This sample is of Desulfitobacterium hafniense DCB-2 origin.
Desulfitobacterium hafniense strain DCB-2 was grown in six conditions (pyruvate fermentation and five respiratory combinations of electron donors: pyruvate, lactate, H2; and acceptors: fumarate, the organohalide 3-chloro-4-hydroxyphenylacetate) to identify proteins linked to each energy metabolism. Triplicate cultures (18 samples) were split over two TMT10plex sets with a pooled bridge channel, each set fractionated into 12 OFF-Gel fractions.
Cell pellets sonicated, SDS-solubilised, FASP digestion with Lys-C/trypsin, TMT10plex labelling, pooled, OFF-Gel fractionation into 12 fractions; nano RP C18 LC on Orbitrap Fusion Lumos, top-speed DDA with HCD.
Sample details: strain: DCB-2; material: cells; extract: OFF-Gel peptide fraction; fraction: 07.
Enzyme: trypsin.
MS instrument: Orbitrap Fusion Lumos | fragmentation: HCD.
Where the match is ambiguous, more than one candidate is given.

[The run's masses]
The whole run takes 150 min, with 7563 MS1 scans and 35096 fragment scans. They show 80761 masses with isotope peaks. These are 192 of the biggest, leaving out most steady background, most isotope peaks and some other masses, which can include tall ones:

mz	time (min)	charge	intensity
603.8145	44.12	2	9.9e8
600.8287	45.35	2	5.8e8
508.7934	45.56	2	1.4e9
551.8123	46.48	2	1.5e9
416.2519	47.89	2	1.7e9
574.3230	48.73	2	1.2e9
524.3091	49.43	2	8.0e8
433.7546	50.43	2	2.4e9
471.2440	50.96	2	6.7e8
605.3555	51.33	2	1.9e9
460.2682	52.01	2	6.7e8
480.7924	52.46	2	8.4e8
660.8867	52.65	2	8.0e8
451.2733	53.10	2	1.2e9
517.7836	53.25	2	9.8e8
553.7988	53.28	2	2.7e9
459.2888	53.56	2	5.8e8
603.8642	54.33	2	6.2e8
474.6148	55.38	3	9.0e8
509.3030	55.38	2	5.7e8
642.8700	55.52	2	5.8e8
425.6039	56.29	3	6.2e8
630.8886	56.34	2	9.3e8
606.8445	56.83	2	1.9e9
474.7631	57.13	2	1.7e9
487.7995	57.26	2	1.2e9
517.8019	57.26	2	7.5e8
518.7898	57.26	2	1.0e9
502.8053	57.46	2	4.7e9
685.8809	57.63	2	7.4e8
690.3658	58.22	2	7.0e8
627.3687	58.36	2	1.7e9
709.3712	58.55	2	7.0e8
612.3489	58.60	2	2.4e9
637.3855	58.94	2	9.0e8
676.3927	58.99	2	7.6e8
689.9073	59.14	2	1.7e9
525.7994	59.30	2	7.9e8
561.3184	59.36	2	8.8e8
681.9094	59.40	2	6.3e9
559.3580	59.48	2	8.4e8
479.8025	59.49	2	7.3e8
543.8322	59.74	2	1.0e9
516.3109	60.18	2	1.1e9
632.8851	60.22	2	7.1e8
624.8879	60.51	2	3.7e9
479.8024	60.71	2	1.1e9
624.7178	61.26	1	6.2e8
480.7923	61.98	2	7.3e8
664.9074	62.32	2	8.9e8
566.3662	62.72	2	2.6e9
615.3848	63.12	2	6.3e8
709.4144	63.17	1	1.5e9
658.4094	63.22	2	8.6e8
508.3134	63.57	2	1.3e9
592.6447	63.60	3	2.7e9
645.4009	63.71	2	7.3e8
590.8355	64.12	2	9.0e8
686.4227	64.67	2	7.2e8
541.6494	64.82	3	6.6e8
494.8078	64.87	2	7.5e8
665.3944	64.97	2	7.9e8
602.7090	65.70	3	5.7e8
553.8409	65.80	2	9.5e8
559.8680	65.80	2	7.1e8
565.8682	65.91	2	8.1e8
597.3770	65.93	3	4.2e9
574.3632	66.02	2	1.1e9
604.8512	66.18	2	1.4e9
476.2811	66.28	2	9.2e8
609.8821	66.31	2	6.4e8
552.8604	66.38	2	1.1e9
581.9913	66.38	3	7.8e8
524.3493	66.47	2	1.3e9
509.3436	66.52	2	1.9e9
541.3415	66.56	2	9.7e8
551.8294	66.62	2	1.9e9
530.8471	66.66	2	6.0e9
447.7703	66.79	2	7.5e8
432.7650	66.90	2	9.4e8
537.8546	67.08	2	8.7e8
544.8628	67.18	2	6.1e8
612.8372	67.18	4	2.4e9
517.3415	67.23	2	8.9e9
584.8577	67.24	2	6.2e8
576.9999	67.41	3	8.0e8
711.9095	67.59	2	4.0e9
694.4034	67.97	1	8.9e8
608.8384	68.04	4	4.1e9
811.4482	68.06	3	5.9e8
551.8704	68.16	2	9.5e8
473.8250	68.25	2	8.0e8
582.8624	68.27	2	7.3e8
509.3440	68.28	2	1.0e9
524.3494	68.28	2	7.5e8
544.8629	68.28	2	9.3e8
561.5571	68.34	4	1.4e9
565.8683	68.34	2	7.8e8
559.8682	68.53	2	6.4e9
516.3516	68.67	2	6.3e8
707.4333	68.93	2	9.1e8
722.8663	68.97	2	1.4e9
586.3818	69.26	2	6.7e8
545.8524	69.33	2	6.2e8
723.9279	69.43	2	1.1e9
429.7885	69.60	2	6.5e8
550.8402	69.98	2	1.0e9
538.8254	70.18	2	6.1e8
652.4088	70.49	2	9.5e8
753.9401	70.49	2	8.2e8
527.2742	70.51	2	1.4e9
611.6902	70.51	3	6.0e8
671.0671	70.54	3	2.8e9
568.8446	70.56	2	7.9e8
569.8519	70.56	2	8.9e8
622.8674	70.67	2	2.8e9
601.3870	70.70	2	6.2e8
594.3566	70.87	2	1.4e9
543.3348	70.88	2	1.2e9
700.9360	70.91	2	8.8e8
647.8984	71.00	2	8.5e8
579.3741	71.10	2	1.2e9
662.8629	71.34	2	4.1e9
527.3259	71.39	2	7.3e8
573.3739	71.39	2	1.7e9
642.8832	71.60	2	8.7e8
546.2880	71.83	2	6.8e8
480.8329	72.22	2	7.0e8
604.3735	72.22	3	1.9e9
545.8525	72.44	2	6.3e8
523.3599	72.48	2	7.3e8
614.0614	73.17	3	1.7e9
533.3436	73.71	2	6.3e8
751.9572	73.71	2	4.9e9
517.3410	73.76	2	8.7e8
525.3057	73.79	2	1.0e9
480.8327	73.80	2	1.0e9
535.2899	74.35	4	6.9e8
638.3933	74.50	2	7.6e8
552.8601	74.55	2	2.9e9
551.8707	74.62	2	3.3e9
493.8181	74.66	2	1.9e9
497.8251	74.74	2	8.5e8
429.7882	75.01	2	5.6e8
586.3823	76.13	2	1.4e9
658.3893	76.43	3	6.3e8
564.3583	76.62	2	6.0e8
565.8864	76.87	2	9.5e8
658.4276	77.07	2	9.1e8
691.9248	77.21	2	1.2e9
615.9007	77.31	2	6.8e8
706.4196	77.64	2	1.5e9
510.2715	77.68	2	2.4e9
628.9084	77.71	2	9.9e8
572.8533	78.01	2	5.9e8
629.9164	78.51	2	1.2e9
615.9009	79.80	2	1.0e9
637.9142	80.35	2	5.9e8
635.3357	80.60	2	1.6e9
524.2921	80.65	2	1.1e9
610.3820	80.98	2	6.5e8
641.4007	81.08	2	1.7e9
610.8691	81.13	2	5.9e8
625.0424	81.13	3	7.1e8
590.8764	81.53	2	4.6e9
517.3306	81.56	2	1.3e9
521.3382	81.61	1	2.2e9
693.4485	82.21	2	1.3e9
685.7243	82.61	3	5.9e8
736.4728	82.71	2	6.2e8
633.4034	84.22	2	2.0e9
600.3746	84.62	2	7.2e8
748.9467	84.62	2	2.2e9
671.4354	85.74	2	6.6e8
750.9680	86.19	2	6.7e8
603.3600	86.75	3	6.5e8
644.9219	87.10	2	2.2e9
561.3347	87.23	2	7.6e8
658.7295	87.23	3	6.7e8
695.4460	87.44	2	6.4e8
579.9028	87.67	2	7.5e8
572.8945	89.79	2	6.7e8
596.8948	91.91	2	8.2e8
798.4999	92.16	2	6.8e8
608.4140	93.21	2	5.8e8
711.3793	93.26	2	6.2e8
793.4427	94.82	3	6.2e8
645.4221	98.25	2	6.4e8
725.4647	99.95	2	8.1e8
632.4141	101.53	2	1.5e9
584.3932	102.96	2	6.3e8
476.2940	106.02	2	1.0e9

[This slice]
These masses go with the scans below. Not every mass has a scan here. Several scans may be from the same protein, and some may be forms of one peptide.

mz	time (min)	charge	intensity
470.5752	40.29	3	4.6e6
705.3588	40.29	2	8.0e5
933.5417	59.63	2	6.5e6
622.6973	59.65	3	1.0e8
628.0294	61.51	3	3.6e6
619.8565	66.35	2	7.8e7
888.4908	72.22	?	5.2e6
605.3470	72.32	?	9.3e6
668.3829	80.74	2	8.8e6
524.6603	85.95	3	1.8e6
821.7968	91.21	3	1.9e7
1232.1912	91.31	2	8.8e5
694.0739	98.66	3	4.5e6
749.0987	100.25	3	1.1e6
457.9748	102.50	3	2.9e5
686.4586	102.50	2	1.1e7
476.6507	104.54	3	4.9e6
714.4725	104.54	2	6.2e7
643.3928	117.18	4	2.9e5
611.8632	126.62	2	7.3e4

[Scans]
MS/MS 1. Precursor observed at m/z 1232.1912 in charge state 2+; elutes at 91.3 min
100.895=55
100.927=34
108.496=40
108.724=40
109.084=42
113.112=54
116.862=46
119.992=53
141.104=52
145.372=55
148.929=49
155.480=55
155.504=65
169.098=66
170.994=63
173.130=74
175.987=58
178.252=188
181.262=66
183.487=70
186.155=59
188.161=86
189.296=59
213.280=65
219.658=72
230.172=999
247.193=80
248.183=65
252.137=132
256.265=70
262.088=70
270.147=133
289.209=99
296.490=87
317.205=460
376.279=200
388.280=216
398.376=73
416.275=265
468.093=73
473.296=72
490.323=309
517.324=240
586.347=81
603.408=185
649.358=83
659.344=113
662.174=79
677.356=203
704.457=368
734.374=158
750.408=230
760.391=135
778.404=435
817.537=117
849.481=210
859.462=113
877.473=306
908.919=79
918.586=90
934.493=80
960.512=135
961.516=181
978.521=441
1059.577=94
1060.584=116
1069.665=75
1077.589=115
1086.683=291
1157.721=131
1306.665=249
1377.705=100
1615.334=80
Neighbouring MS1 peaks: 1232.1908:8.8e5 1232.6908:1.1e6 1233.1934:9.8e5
Identified fragments: y1 +K[+229.1629] 376.28, y2 +N 490.32, y3 +L 603.41, y4 +T 704.46, y5 +I 817.54, y6 +T 918.59, y8 +PA 1086.68, y9 +A 1157.72, b1 +[+229.1629]-S 317.21, b2 +V 416.28, b3 +T 517.32, b4 +C[+57.0215] 677.36, b5 +T 778.40, b6 +V 877.47, b7 +T 978.52, b8 +V 1077.59, b10 +ND 1306.67, b11 +A 1377.71, y2-NH3 473.30, y8-NH3 1069.67, b4-H2O 659.34, b5-H2O 760.39, b6-H2O 859.46, b7-H2O 960.51, b8-H2O 1059.58, a1 289.21, a2 388.28, a4 649.36, a5 750.41, a6 849.48, int AP-CO 141.10, int AP 169.10, int PAT-H2O 252.14, int TC[+57.0215] 262.09, int PAT 270.15, tag ion 230.17, b8-H2O iso1 1060.58
What it could be:
  [+229.1629]-SVTC[+57.0215]TVTVNDAPATITLNK[+229.1629] (confidence 99%)
From: Ig domain protein group 2 domain protein (Dhaf_4476, B8FWI0)

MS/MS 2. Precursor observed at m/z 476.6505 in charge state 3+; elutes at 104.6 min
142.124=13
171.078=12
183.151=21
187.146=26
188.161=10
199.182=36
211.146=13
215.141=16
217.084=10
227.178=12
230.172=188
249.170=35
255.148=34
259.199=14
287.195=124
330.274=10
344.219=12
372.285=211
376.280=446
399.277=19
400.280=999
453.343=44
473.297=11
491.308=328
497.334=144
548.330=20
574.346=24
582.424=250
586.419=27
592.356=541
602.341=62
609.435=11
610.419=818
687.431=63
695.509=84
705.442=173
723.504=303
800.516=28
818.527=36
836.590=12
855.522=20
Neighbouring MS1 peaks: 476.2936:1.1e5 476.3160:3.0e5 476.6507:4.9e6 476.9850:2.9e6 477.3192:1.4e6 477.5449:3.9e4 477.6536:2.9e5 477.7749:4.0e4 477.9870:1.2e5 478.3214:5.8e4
Identified fragments: y1 +K[+229.1629] 376.28, y2 +D 491.31, y3 +T 592.36, y4 +L 705.44, y5 +L 818.53, b1 +[+229.1629]-G 287.20, b2 +I 400.28, b3 +P 497.33, b4 +I 610.42, b5 +L 723.50, b6 +L 836.59, y2-H2O 473.30, y3-H2O 574.35, y4-H2O 687.43, y4-H2O(2+) 344.22, y5-H2O 800.52, a1 259.20, a2 372.29, a4 582.42, a5 695.51, int IP-CO 183.15, int LT-CO 187.15, int IL-CO 199.18, int IP 211.15, int LT 215.14, int TD 217.08, int IL 227.18, tag ion 230.17
What it could be:
  [+229.1629]-GIPILLTDK[+229.1629] (confidence 99%)
From: Ig domain protein group 2 domain protein (Dhaf_4476, B8FWI0)

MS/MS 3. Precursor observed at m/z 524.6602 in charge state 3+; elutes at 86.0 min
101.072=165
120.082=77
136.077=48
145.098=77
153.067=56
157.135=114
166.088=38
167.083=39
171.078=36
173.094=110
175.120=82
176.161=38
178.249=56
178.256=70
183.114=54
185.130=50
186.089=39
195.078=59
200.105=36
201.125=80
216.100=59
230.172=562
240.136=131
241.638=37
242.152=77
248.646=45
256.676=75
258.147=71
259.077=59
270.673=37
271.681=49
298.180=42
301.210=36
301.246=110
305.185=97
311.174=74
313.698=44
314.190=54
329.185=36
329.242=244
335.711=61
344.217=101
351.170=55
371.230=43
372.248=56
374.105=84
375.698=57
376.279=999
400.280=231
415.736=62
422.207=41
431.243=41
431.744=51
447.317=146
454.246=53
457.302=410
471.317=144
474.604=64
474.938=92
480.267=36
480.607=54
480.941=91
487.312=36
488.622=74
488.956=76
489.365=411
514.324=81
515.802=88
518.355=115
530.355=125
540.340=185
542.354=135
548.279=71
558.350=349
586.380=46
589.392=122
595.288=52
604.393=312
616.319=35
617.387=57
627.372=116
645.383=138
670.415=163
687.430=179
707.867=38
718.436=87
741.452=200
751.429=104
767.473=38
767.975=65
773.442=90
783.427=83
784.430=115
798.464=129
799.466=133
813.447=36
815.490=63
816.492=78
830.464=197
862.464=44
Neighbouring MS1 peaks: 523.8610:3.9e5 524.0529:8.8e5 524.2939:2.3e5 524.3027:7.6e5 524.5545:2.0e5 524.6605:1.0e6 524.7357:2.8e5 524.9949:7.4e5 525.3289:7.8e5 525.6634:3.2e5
Identified fragments: none
What it could be: unassigned

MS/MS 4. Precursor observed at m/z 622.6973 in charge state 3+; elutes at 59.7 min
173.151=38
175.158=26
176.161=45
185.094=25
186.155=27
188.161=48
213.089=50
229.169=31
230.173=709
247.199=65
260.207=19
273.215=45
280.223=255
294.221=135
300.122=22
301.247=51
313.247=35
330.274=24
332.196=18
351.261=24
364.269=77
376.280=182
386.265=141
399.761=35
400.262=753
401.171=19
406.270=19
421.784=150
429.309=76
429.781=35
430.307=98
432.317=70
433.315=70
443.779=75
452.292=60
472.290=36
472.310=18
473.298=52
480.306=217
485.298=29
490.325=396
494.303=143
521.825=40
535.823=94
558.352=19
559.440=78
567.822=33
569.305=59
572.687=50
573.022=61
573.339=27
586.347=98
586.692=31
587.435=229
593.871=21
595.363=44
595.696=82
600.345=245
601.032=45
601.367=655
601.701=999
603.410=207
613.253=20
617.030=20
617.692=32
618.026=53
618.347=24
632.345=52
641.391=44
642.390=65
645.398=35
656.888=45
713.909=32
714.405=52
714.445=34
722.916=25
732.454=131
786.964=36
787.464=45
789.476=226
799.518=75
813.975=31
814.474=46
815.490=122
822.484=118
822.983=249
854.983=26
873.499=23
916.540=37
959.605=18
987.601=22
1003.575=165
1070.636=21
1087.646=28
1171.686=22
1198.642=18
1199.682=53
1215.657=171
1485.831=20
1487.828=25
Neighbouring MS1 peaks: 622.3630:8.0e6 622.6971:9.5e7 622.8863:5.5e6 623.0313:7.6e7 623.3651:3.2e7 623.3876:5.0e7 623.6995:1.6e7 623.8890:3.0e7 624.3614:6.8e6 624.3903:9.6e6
Identified fragments: y1 +K[+229.1629] 376.28, y2 +N 490.33, y3 +I 603.41, y4 +E 732.45, b1 +[+229.1629]-K[+229.1629] 587.44, b1(2+) 294.22, b3 +PD 799.52, b3(2+) 400.26, b4(2+) +S 443.78, b5 +T 987.60, b5(2+) 494.30, b6(2+) +M[+15.9949] 567.82, b7(2+) +E 632.35, y2-H2O 472.31, y2-NH3 473.30, y4-H2O 714.45, y5-CH4SO 815.49, y6-CH4SO 916.54, y7-CH4SO 1003.58, y9-CH4SO 1215.66, b5-H2O(2+) 485.30, b6-CH4SO 1070.64, b7-CH4SO 1199.68, a1 559.44, a5 959.61, parent-CH4SO(3+) 601.37, parent-NH3(3+) 617.03, int PDS 300.12, int PDST 401.17, tag ion 230.17, parent-CH4SO(3+) iso1 601.70
What it could be:
  [+229.1629]-K[+229.1629]PDSTM[+15.9949]EINK[+229.1629] (confidence 99%)
From: Ig domain protein group 2 domain protein (Dhaf_4476, B8FWI0)

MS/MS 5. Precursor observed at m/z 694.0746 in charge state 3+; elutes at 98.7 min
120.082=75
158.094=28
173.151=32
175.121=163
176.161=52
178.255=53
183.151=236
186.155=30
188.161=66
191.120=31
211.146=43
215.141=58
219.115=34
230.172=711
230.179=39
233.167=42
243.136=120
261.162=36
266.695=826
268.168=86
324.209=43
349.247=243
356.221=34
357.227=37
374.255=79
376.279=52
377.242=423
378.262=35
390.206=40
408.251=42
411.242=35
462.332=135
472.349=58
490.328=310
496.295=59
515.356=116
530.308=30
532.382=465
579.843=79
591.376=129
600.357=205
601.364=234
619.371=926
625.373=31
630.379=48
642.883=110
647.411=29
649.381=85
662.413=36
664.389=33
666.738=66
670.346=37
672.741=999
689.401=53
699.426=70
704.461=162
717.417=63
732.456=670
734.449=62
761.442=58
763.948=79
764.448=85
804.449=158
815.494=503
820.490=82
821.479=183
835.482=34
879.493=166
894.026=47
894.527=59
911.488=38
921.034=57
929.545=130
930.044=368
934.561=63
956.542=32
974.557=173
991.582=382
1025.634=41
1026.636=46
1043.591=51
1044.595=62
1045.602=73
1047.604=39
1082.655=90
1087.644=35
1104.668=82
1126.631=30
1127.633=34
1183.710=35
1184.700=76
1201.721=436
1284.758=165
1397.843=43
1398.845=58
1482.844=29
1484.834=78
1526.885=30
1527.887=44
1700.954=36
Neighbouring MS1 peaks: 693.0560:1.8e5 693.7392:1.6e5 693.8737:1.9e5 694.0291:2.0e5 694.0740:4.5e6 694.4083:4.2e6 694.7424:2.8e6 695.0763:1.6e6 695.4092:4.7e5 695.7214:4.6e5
Identified fragments: y1 +R 175.12, y2 +K[+229.1629] 532.38, y2(2+) 266.70, y3 +D 647.41, y3(2+) 324.21, y4 +S 734.45, y5 +S 821.48, y5(2+) 411.24, y6 +I 934.56, y7 +G 991.58, y7(2+) 496.30, y8 +I 1104.67, y9 +P 1201.72, y9(2+) 601.36, b1 +[+229.1629]-F 377.24, b2 +I 490.33, b3 +E 619.37, b4 +L 732.46, b5 +M[+15.9949] 879.49, y1-NH3 158.09, y2-NH3 515.36, y3-NH3 630.38, y4-NH3 717.42, y5-NH3 804.45, y7-NH3 974.56, y8-NH3 1087.64, y9-H2O 1183.71, y9-NH3 1184.70, y10-CH4SO 1284.76, y11-CH4SO 1397.84, y12-CH4SO 1526.89, b5-CH4SO 815.49, b7-CH4SO 1025.63, b8-CH4SO 1082.66, b12-CH4SO 1484.83, a1 349.25, a2 462.33, a3 591.38, a4 704.46, parent-CH4SO(3+) 672.74, int PI-CO 183.15, int PI 211.15, int IE-CO 215.14, int IE 243.14, int PIG 268.17, int IEL 356.22, imm. F 120.08, tag ion 230.17, b7-CH4SO iso1 1026.64, y11-CH4SO iso1 1398.85, y12-CH4SO iso1 1527.89
What it could be:
  [+229.1629]-FIELM[+15.9949]PIGISSDK[+229.1629]R (confidence 99%)
From: GTP 3',8-cyclase (moaA, B8FNT1)

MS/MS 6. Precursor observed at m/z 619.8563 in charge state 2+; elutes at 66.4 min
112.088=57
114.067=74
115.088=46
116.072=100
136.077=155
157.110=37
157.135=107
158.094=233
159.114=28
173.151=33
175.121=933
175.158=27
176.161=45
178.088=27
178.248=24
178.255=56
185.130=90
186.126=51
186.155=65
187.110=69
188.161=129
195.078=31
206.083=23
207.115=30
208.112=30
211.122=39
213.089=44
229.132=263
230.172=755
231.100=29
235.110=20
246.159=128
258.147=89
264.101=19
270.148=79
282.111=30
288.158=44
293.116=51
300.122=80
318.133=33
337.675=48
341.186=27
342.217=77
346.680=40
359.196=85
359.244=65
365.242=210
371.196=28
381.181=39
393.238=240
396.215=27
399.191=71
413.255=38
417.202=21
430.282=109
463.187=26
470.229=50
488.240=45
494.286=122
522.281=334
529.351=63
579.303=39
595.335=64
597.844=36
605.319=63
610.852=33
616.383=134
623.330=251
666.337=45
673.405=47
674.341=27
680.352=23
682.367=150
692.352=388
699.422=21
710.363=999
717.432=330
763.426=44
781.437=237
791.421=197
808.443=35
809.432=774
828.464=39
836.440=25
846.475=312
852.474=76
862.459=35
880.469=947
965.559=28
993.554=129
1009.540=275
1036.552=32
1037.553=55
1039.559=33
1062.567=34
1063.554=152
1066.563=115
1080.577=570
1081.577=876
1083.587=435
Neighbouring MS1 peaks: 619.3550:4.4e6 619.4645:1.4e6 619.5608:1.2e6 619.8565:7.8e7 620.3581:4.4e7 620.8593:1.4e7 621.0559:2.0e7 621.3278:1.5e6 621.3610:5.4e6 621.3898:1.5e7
Identified fragments: y1 +R 175.12, y2 +A 246.16, y3 +I 359.24, y4 +A 430.28, y5 +V 529.35, y6 +S 616.38, y7 +T 717.43, y8 +E 846.48, b1 +[+229.1629]-Y 393.24, b2 +E 522.28, b3 +T 623.33, b4 +S 710.36, b5 +V 809.43, b6 +A 880.47, b7 +I 993.55, y1-H2O 157.11, y1-NH3 158.09, y2-NH3 229.13, y3-NH3 342.22, y4-NH3 413.26, y7-H2O 699.42, y8-H2O 828.46, b3-H2O 605.32, b4-H2O 692.35, b5-H2O 791.42, b6-H2O 862.46, a1 365.24, a2 494.29, a3 595.34, a4 682.37, a5 781.44, a6 852.47, a7 965.56, parent-H2O(2+) 610.85, int AI-CO 157.14, int SV-CO 159.11, int AI 185.13, int SV 187.11, int ET-H2O 213.09, int ET 231.10, int SVA 258.15, int TSV-H2O 270.15, int TSV 288.16, int ETS-H2O 300.12, int ETS 318.13, int TSVA 359.20, int ETSV 417.20, imm. R-NH3 112.09, imm. Y 136.08, tag ion 230.17
What it could be:
  [+229.1629]-YETSVAIAR (confidence 99%)
From: Ig domain protein group 2 domain protein (Dhaf_4476, B8FWI0)

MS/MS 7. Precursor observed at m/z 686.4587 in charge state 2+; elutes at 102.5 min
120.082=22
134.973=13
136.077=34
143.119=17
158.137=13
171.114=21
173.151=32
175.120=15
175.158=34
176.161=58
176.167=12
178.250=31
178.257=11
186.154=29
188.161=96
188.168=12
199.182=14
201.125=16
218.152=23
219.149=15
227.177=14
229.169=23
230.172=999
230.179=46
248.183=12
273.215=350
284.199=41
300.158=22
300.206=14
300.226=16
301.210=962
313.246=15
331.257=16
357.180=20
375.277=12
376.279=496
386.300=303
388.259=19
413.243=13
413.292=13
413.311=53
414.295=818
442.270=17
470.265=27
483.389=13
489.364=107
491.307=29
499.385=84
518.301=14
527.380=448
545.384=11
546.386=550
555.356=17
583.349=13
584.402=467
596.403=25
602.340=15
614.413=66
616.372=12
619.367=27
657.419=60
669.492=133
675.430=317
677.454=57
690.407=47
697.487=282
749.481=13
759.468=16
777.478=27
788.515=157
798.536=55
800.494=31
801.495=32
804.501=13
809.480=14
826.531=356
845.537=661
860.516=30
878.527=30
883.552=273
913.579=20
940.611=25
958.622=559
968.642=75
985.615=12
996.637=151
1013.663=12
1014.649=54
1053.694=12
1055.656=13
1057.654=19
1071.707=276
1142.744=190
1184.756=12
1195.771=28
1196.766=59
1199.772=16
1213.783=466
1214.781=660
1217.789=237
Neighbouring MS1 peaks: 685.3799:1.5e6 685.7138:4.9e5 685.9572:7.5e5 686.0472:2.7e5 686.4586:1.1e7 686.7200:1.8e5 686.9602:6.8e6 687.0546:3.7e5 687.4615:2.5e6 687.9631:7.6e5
Identified fragments: y1 +K[+229.1629] 376.28, y2 +L 489.36, y3 +G 546.39, y4 +E 675.43, y5 +L 788.52, y6 +G 845.54, y7 +L 958.62, y8 +I 1071.71, b1 +[+229.1629]-A 301.21, b2 +I 414.30, b3 +L 527.38, b4 +G 584.40, b5 +L 697.49, b6 +E 826.53, b7 +G 883.55, b8 +L 996.64, y4-H2O 657.42, y7-H2O 940.61, y8-H2O 1053.69, a1 273.22, a2 386.30, a3 499.39, a5 669.49, a6 798.54, a8 968.64, parent-H2O(2+) 677.45, int LG-CO 143.12, int LG 171.11, int IL-CO 199.18, int IL 227.18, int ILG 284.20, int GLE 300.16, int GLEG 357.18, int LGLE 413.24, tag ion 230.17
What it could be:
  [+229.1629]-AILGLEGLK[+229.1629] (confidence 99%)
From: GTP 3',8-cyclase (moaA, B8FNT1)

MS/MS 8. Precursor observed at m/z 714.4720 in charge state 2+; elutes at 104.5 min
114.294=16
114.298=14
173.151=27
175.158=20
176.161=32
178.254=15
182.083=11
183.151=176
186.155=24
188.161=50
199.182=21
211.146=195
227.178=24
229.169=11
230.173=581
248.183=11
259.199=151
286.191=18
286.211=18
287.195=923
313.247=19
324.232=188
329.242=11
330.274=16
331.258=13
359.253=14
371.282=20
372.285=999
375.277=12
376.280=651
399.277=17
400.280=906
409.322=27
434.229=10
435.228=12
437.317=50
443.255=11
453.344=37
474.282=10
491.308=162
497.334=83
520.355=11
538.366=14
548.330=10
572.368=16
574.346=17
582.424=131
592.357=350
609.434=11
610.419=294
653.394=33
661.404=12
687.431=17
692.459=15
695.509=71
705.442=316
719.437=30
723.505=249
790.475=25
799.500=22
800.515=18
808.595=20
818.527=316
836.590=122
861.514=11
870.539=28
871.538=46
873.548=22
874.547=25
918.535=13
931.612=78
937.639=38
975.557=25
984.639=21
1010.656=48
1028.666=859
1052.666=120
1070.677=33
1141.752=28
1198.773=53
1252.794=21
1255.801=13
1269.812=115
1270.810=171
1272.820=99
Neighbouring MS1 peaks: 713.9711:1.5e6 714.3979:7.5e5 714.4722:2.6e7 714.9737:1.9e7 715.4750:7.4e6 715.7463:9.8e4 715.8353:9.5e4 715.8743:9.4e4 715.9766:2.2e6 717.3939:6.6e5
Same neutral mass as scan 2, at another charge and at about the same time. Shared peaks include scan 2's b4, b5, b6, y1, y2, y3, y4 and y5.
Identified fragments: y1 +K[+229.1629] 376.28, y2 +D 491.31, y3 +T 592.36, y4 +L 705.44, y5 +L 818.53, y6 +I 931.61, y7 +P 1028.67, y8 +I 1141.75, b1 +[+229.1629]-G 287.20, b2 +I 400.28, b3 +P 497.33, b4 +I 610.42, b5 +L 723.51, b6 +L 836.59, b7 +T 937.64, b8 +D 1052.67, y1-NH3 359.25, y2-NH3 474.28, y3-H2O 574.35, y4-H2O 687.43, y5-H2O 800.52, y7-H2O 1010.66, a1 259.20, a2 372.29, a4 582.42, a5 695.51, a6 808.60, int IP-CO 183.15, int IL-CO 199.18, int IP 211.15, int IL 227.18, int IPI 324.23, int IPIL 437.32, int LLTD 443.26, int PILLT 538.37, int PILLTD 653.39, tag ion 230.17
What it could be:
  [+229.1629]-GIPILLTDK[+229.1629] (confidence 99%)
From: Ig domain protein group 2 domain protein (Dhaf_4476, B8FWI0)

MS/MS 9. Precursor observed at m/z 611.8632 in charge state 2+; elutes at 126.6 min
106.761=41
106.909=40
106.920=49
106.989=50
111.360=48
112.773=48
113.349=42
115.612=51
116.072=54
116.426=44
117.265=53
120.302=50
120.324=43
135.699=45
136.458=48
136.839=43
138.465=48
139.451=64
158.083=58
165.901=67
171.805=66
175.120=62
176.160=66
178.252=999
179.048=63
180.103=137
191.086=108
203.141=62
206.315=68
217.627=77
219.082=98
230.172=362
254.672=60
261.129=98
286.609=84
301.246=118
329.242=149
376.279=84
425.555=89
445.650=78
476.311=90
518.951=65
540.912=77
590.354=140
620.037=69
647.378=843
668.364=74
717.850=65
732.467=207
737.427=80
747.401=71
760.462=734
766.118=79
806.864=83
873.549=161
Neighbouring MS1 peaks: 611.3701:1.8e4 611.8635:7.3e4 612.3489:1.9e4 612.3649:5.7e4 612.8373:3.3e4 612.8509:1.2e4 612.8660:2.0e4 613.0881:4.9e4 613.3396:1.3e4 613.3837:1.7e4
Identified fragments: y2 +AL 203.14, b1 +[+229.1629]-V 329.24, b2 +F 476.31, b3 +N 590.35, b4 +G 647.38, b5 +L 760.46, b6 +L 873.55, a1 301.25, a5 732.47, tag ion 230.17
What it could be:
  [+229.1629]-VFNGLLM[+15.9949]AL (confidence 99%)
From: Ig domain protein group 2 domain protein (Dhaf_4476, B8FWI0)

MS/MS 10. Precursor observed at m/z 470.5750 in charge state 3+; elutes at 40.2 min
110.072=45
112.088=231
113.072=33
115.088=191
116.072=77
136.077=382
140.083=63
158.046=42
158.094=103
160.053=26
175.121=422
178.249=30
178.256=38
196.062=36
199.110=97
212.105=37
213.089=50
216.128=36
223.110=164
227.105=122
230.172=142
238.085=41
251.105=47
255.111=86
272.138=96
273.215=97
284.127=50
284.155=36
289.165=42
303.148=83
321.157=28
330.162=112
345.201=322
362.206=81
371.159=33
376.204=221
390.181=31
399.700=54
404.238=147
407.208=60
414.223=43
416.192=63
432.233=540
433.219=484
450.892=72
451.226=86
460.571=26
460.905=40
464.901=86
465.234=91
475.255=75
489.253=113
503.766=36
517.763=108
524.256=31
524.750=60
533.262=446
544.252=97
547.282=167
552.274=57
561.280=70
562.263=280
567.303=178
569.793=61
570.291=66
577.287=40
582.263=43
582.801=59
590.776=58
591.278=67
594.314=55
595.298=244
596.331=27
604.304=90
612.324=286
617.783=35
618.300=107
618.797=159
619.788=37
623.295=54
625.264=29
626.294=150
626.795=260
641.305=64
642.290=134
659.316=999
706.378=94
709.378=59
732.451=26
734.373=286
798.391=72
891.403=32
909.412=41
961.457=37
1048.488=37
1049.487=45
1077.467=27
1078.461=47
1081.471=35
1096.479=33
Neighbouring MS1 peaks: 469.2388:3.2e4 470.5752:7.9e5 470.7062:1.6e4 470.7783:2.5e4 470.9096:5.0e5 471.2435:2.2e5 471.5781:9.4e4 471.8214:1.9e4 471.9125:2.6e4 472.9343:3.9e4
Identified fragments: y1 +R 175.12, y2 +N 289.17, y4 +GS 433.22, y5 +E 562.26, y6 +P 659.32, y6(2+) 330.16, y9(2+) +SYR 533.26, b1 +[+229.1629]-D 345.20, b2 +S 432.23, b3 +Y 595.30, b4(2+) +R 376.20, b6(2+) +PE 489.25, b7(2+) +G 517.76, b8(2+) +S 561.28, b9(2+) +N 618.30, y1-NH3 158.09, y2-NH3 272.14, y4-NH3 416.19, y5-H2O 544.25, y6-H2O 641.31, y6-NH3 642.29, y6-H2O(2+) 321.16, y7-NH3 798.39, y7-NH3(2+) 399.70, y8-NH3 961.46, y9-NH3 1048.49, y9-H2O(2+) 524.26, y9-NH3(2+) 524.75, b2-H2O 414.22, b3-H2O 577.29, b4-NH3 734.37, b8-H2O(2+) 552.27, a2 404.24, a3 567.30, parent-NH3(3+) 464.90, int PE-CO 199.11, int SY-CO 223.11, int PE 227.11, int SY 251.11, int PEG 284.13, int PEGS 371.16, int SYR 407.21, imm. R-NH3 112.09, imm. Y 136.08, tag ion 230.17, parent-NH3(3+) iso1 465.23, b9(2+) iso1 618.80, y9-NH3 iso1 1049.49
What it could be:
  [+229.1629]-DSYRPEGSNR (confidence 99%)
From: ABC transporter permease (Dhaf_0490, B8FU08)

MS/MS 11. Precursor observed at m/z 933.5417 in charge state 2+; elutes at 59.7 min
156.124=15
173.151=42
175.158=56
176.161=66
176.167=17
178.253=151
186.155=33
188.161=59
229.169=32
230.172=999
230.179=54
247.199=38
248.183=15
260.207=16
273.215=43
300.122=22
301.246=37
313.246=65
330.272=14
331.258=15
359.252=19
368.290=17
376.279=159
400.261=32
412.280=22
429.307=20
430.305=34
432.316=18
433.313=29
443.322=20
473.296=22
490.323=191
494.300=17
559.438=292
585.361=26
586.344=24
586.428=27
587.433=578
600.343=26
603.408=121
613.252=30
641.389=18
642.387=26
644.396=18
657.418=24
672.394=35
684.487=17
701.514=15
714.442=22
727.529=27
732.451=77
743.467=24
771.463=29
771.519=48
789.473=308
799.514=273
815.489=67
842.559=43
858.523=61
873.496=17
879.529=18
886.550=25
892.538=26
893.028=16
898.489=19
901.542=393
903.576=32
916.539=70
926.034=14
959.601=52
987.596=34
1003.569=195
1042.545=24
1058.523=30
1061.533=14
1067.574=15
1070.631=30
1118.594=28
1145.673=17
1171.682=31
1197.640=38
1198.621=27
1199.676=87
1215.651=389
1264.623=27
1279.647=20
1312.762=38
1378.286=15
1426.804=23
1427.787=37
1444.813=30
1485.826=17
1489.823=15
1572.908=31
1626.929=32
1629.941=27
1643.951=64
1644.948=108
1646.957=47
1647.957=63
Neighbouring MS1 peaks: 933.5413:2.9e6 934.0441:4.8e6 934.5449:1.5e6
The same neutral mass as scan 4, at another charge and at about the same time. Recurring here: that scan's b1, b3, b5, b5(2+), y1, y2, y3 and y4.
Identified fragments: y1 +K[+229.1629] 376.28, y2 +N 490.32, y3 +I 603.41, y4 +E 732.45, y7 +STM[+15.9949] 1067.57, y9 +PD 1279.65, b1 +[+229.1629]-K[+229.1629] 587.43, b2 +P 684.49, b3 +D 799.51, b4 +S 886.55, b5 +T 987.60, b5(2+) 494.30, y1-NH3 359.25, y2-NH3 473.30, y4-H2O 714.44, y5-CH4SO 815.49, y6-CH4SO 916.54, y7-CH4SO 1003.57, y8-CH4SO 1118.59, y9-CH4SO 1215.65, b6-CH4SO 1070.63, b7-CH4SO 1199.68, b8-CH4SO 1312.76, b9-CH4SO 1426.80, a1 559.44, a3 771.52, a5 959.60, parent-CH4SO(2+) 901.54, int PDS 300.12, tag ion 230.17
What it could be:
  [+229.1629]-K[+229.1629]PDSTM[+15.9949]EINK[+229.1629] (confidence 99%)
From: Ig domain protein group 2 domain protein (Dhaf_4476, B8FWI0)

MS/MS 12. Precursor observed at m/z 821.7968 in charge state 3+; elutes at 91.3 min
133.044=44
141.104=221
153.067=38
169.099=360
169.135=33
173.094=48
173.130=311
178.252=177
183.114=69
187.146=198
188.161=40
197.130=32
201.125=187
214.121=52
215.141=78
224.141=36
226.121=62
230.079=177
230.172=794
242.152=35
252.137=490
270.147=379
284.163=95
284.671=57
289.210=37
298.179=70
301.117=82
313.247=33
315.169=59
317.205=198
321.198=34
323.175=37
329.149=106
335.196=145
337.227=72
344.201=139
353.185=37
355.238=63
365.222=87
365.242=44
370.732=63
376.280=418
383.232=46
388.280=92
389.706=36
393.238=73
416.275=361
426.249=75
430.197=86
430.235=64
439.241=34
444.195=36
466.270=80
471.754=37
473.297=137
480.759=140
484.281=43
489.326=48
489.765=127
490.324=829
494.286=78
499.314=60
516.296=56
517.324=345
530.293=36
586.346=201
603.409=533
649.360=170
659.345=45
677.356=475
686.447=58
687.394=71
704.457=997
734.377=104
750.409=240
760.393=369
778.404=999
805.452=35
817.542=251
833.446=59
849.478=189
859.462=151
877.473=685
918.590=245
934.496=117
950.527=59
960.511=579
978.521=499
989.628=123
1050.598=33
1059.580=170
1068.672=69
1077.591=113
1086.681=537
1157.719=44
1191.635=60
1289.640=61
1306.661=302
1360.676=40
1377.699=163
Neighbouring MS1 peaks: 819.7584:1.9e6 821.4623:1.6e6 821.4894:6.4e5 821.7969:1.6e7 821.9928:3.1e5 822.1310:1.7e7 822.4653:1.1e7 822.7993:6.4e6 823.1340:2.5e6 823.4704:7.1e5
The same neutral mass as scan 1, at another charge and at about the same time. Shared peaks include that scan's y1, y2, y3, y4, y5, y6, y8 and y9.
Identified fragments: y1 +K[+229.1629] 376.28, y2 +N 490.32, y3 +L 603.41, y4 +T 704.46, y5 +I 817.54, y6 +T 918.59, y7 +A 989.63, y8 +P 1086.68, y9 +A 1157.72, b1 +[+229.1629]-S 317.21, b2 +V 416.28, b3 +T 517.32, b4 +C[+57.0215] 677.36, b5 +T 778.40, b6 +V 877.47, b7 +T 978.52, b8 +V 1077.59, b9 +N 1191.64, b10 +D 1306.66, b11 +A 1377.70, y2-NH3 473.30, y4-H2O 686.45, y8-H2O 1068.67, b3-H2O 499.31, b4-H2O 659.35, b5-H2O 760.39, b6-H2O 859.46, b7-H2O 960.51, b8-H2O 1059.58, b10-NH3 1289.64, b11-NH3 1360.68, a1 289.21, a2 388.28, a3 489.33, a4 649.36, a5 750.41, a6 849.48, a7 950.53, int AP-CO 141.10, int AP 169.10, int AT 173.09, int VT-CO 173.13, int VT-H2O 183.11, int TI-CO 187.15, int TI-H2O 197.13, int VT 201.13, int VN 214.12, int TI 215.14, int ND 230.08, int PAT-H2O 252.14, int PAT 270.15, int NDA 301.12, int TVN 315.17, int VND 329.15, int PATI 383.23, int TVND 430.20, int PATIT 484.28, imm. C(cam) 133.04, tag ion 230.17
What it could be:
  [+229.1629]-SVTC[+57.0215]TVTVNDAPATITLNK[+229.1629] (confidence 99%)
From: Ig domain protein group 2 domain protein (Dhaf_4476, B8FWI0)

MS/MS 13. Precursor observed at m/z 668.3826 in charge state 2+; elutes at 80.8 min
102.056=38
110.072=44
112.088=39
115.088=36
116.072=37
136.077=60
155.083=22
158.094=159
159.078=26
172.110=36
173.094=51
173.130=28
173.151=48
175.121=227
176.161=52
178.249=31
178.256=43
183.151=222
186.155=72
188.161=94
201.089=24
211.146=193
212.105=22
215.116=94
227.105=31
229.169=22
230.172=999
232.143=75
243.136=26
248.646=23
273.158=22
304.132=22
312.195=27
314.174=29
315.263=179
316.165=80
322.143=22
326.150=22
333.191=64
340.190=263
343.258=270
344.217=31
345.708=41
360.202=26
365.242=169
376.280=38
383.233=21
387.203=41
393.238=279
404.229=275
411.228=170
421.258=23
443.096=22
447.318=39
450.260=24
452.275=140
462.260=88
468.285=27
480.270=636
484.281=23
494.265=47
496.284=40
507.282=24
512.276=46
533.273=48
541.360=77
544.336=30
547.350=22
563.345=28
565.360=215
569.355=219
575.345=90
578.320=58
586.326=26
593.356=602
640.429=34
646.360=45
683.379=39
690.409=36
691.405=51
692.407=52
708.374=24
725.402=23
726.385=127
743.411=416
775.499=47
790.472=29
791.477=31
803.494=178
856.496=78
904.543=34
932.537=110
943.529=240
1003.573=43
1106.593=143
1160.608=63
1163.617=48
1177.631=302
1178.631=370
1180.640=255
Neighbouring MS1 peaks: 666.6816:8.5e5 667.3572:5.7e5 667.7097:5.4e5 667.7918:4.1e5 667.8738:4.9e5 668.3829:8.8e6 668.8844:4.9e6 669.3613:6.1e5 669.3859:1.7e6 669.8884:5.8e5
Identified fragments: y1 +R 175.12, y2 +G 232.14, y3 +T 333.19, y4 +A 404.23, y5 +E 533.27, y6 +L 646.36, y7 +P 743.41, y8 +I 856.50, y9 +S 943.53, b1 +[+229.1629]-Y 393.24, b2 +S 480.27, b3 +I 593.36, b4 +P 690.41, b5 +L 803.49, b6 +E 932.54, b7 +A 1003.57, y1-NH3 158.09, y2-NH3 215.12, y3-NH3 316.17, y4-NH3 387.20, y7-H2O 725.40, y7-NH3 726.39, b2-H2O 462.26, b3-H2O 575.35, a1 365.24, a2 452.28, a3 565.36, a5 775.50, a6 904.54, int AT-H2O 155.08, int TG 159.08, int AT 173.09, int IP-CO 183.15, int EA 201.09, int IP 211.15, int LE 243.14, int LEA 314.17, int PLE 340.19, int PLEA 411.23, int PLEAT 512.28, imm. E 102.06, imm. R-NH3 112.09, imm. Y 136.08, tag ion 230.17
What it could be:
  [+229.1629]-YSIPLEATGR (confidence 99%)
From: ABC transporter permease (Dhaf_0490, B8FU08)

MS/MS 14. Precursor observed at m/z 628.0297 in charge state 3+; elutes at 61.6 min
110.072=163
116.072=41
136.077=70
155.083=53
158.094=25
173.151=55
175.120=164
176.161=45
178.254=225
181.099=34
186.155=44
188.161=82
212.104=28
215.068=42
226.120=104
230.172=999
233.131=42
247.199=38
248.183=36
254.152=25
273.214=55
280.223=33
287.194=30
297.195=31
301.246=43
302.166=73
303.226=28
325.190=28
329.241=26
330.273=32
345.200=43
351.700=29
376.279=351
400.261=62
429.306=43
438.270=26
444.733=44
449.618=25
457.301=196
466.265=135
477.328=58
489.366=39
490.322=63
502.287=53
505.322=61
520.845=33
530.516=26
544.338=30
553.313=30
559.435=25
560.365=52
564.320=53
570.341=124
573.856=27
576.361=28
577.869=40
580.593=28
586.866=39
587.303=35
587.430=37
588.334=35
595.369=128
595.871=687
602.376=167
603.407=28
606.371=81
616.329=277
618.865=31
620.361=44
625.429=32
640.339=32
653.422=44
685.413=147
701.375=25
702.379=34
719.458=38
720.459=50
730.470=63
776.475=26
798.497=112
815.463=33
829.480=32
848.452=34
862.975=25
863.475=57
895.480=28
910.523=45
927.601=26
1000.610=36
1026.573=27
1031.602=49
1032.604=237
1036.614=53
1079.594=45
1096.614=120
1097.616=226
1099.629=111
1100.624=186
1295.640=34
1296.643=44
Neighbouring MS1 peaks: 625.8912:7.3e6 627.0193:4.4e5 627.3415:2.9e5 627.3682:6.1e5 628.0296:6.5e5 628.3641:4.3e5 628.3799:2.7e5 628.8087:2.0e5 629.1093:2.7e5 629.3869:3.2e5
Identified fragments: y1 +K[+229.1629] 376.28, y2 +N 490.32, y3 +I 603.41, y5 +M[+31.9898]E 895.48, y9 1295.64, b1 +[+229.1629]-K[+229.1629] 587.43, b3(2+) +PD 400.26, b7(2+) 640.34, a1 559.44, tag ion 230.17, y9 iso1 1296.64
What it could be:
  [+229.1629]-K[+229.1629]PDSTM[+31.9898]EINK[+229.1629] (confidence 40%)
From: Ig domain protein group 2 domain protein (Dhaf_4476, B8FWI0), if the peptide is right

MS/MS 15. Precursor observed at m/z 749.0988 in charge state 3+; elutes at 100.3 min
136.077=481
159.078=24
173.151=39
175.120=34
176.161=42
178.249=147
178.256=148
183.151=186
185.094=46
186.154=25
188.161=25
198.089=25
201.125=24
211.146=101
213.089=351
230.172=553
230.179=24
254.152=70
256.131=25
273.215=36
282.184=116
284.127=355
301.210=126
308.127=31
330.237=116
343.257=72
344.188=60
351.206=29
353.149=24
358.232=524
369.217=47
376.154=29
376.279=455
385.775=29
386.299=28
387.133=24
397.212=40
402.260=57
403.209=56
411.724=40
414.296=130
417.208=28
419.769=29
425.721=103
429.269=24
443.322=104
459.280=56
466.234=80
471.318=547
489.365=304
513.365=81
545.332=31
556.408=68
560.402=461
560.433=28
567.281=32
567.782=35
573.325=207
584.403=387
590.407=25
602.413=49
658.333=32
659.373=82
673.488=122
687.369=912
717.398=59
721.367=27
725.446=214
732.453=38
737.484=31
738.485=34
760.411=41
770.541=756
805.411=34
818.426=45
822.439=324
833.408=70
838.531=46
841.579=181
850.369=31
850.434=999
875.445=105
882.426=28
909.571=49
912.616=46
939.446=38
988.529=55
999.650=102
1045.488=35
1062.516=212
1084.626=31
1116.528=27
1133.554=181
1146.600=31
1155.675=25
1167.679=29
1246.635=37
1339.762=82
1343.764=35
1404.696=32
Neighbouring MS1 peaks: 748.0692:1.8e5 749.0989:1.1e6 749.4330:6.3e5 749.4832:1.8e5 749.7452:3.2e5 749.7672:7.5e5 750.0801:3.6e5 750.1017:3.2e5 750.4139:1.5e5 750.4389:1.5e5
Identified fragments: y1 +K[+229.1629] 376.28, y2 +L 489.37, y3 +A 560.40, y4 +L 673.49, y5 +P 770.54, y5(2+) 385.78, y6 +A 841.58, y7 +A 912.62, y8 +S 999.65, b1 +[+229.1629]-A 301.21, b2 +T 402.26, b3 +G 459.28, b4 +N 573.33, b5 +N 687.37, b6 +Y 850.43, b8 +PD 1062.52, b9 +A 1133.55, b10 +L 1246.64, b6-NH3 833.41, b8-NH3 1045.49, b9-NH3 1116.53, a1 273.22, a4 545.33, a5 659.37, a6 822.44, int TG 159.08, int PL-CO 183.15, int PD-CO 185.09, int LS 201.13, int PL 211.15, int PD 213.09, int APL 282.18, int PDA 284.13, int YPD 376.15, int PDAL 397.21, imm. Y 136.08, tag ion 230.17
What it could be:
  [+229.1629]-ATGNNYPDALSAAPLALK[+229.1629] (confidence 99%)
From: Ig domain protein group 2 domain protein (Dhaf_4476, B8FWI0)

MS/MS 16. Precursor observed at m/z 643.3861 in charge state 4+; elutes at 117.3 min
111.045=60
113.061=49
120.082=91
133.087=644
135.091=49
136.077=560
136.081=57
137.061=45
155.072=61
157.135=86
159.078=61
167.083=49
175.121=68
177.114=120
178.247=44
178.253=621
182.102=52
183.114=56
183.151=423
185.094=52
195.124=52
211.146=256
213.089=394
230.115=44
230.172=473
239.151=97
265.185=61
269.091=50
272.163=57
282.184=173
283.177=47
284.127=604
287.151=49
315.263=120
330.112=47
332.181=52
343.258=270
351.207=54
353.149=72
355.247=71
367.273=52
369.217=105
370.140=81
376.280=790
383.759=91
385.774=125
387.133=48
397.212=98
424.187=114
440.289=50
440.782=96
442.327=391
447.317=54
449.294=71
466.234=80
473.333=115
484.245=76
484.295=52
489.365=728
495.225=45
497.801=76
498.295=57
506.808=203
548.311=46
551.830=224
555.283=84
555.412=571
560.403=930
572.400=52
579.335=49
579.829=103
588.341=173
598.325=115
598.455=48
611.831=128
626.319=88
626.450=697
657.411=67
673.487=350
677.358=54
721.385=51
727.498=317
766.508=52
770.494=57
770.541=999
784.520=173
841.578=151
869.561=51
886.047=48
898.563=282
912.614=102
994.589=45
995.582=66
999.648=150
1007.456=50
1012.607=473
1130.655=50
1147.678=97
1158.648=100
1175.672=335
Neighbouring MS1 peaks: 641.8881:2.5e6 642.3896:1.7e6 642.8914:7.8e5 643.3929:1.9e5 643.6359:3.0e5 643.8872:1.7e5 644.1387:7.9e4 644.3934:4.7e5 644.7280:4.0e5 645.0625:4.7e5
Relative to scan 15, the neutral mass is about 325.24 Da heavier. Recurring here: that scan's y2, y3, y4, y5, y5(2+), y6, y7 and y8. Moved by the same mass: that scan's b1 to 626.45 (b4 here), b2 to 727.50 (b5 here), b3 to 784.52 (b6 here), b4 to 898.56 (b7 here), b5 to 1012.61 (b8 here).
Identified fragments: y1 +K[+229.1629] 376.28, y2 +L 489.37, y3 +A 560.40, y4 +L 673.49, y5 +P 770.54, y5(2+) 385.77, y6 +A 841.58, y7 +A 912.61, y8 +S 999.65, b1 +[+229.1629]-I 343.26, b2 +V 442.33, b3 +L 555.41, b4 +A 626.45, b5 +T 727.50, b6 +G 784.52, b7 +N 898.56, b8 +N 1012.61, b9 +Y 1175.67, b6-H2O 766.51, b8-H2O 994.59, b8-NH3 995.58, b9-NH3 1158.65, a1 315.26, a4 598.46, a9 1147.68, int TG 159.08, int PL-CO 183.15, int PD-CO 185.09, int PL 211.15, int PD 213.09, int ATG 230.12, int ALS 272.16, int APL 282.18, int PDA 284.13, int PDAL 397.21, int PDALS 484.25, int PDALSA 555.28, imm. Y 136.08, tag ion 230.17
What it could be:
  [+229.1629]-IVLATGNNYPDALSAAPLALK[+229.1629] (confidence 99%)
From: Ig domain protein group 2 domain protein (Dhaf_4476, B8FWI0)

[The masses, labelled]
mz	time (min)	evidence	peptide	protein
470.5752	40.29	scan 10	[+229.1629]-DSYRPEGSNR	ABC transporter permease (B8FU08)
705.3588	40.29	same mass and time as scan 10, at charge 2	[+229.1629]-DSYRPEGSNR	ABC transporter permease (B8FU08)
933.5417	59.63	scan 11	[+229.1629]-K[+229.1629]PDSTM[+15.9949]EINK[+229.1629]	Ig domain protein group 2 domain protein (B8FWI0)
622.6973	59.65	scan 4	[+229.1629]-K[+229.1629]PDSTM[+15.9949]EINK[+229.1629]	Ig domain protein group 2 domain protein (B8FWI0)
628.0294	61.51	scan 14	[+229.1629]-K[+229.1629]PDSTM[+31.9898]EINK[+229.1629] (only a guess)	Ig domain protein group 2 domain protein (B8FWI0), if the peptide is right
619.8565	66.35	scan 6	[+229.1629]-YETSVAIAR	Ig domain protein group 2 domain protein (B8FWI0)
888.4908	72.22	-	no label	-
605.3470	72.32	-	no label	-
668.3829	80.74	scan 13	[+229.1629]-YSIPLEATGR	ABC transporter permease (B8FU08)
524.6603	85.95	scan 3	no label	-
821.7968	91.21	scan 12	[+229.1629]-SVTC[+57.0215]TVTVNDAPATITLNK[+229.1629]	Ig domain protein group 2 domain protein (B8FWI0)
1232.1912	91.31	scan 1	[+229.1629]-SVTC[+57.0215]TVTVNDAPATITLNK[+229.1629]	Ig domain protein group 2 domain protein (B8FWI0)
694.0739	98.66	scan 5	[+229.1629]-FIELM[+15.9949]PIGISSDK[+229.1629]R	moaA
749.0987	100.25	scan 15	[+229.1629]-ATGNNYPDALSAAPLALK[+229.1629]	Ig domain protein group 2 domain protein (B8FWI0)
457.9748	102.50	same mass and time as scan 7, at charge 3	[+229.1629]-AILGLEGLK[+229.1629]	moaA
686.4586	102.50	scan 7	[+229.1629]-AILGLEGLK[+229.1629]	moaA
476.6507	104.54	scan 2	[+229.1629]-GIPILLTDK[+229.1629]	Ig domain protein group 2 domain protein (B8FWI0)
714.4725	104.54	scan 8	[+229.1629]-GIPILLTDK[+229.1629]	Ig domain protein group 2 domain protein (B8FWI0)
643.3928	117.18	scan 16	[+229.1629]-IVLATGNNYPDALSAAPLALK[+229.1629]	Ig domain protein group 2 domain protein (B8FWI0)
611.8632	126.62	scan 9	[+229.1629]-VFNGLLM[+15.9949]AL	Ig domain protein group 2 domain protein (B8FWI0)

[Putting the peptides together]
- Scans 1, 2, 4, 6, 8, 9, 11, 12, 15 and 16: 7 peptides of Ig domain protein group 2 domain protein (Dhaf_4476, B8FWI0). These scans cover residues 77-85, 112-121, 181-199, 304-324, 385-393 and 424-432 of its 570 residues. Scan 14 may belong here too.
- Scans 5 and 7: 2 peptides of GTP 3',8-cyclase (moaA, B8FNT1). These scans cover residues 185-198 and 209-217 of its 323 residues.
- Scans 10 and 13: 2 peptides of ABC transporter permease (Dhaf_0490, B8FU08). These scans cover residues 164-173 and 218-227 of its 443 residues.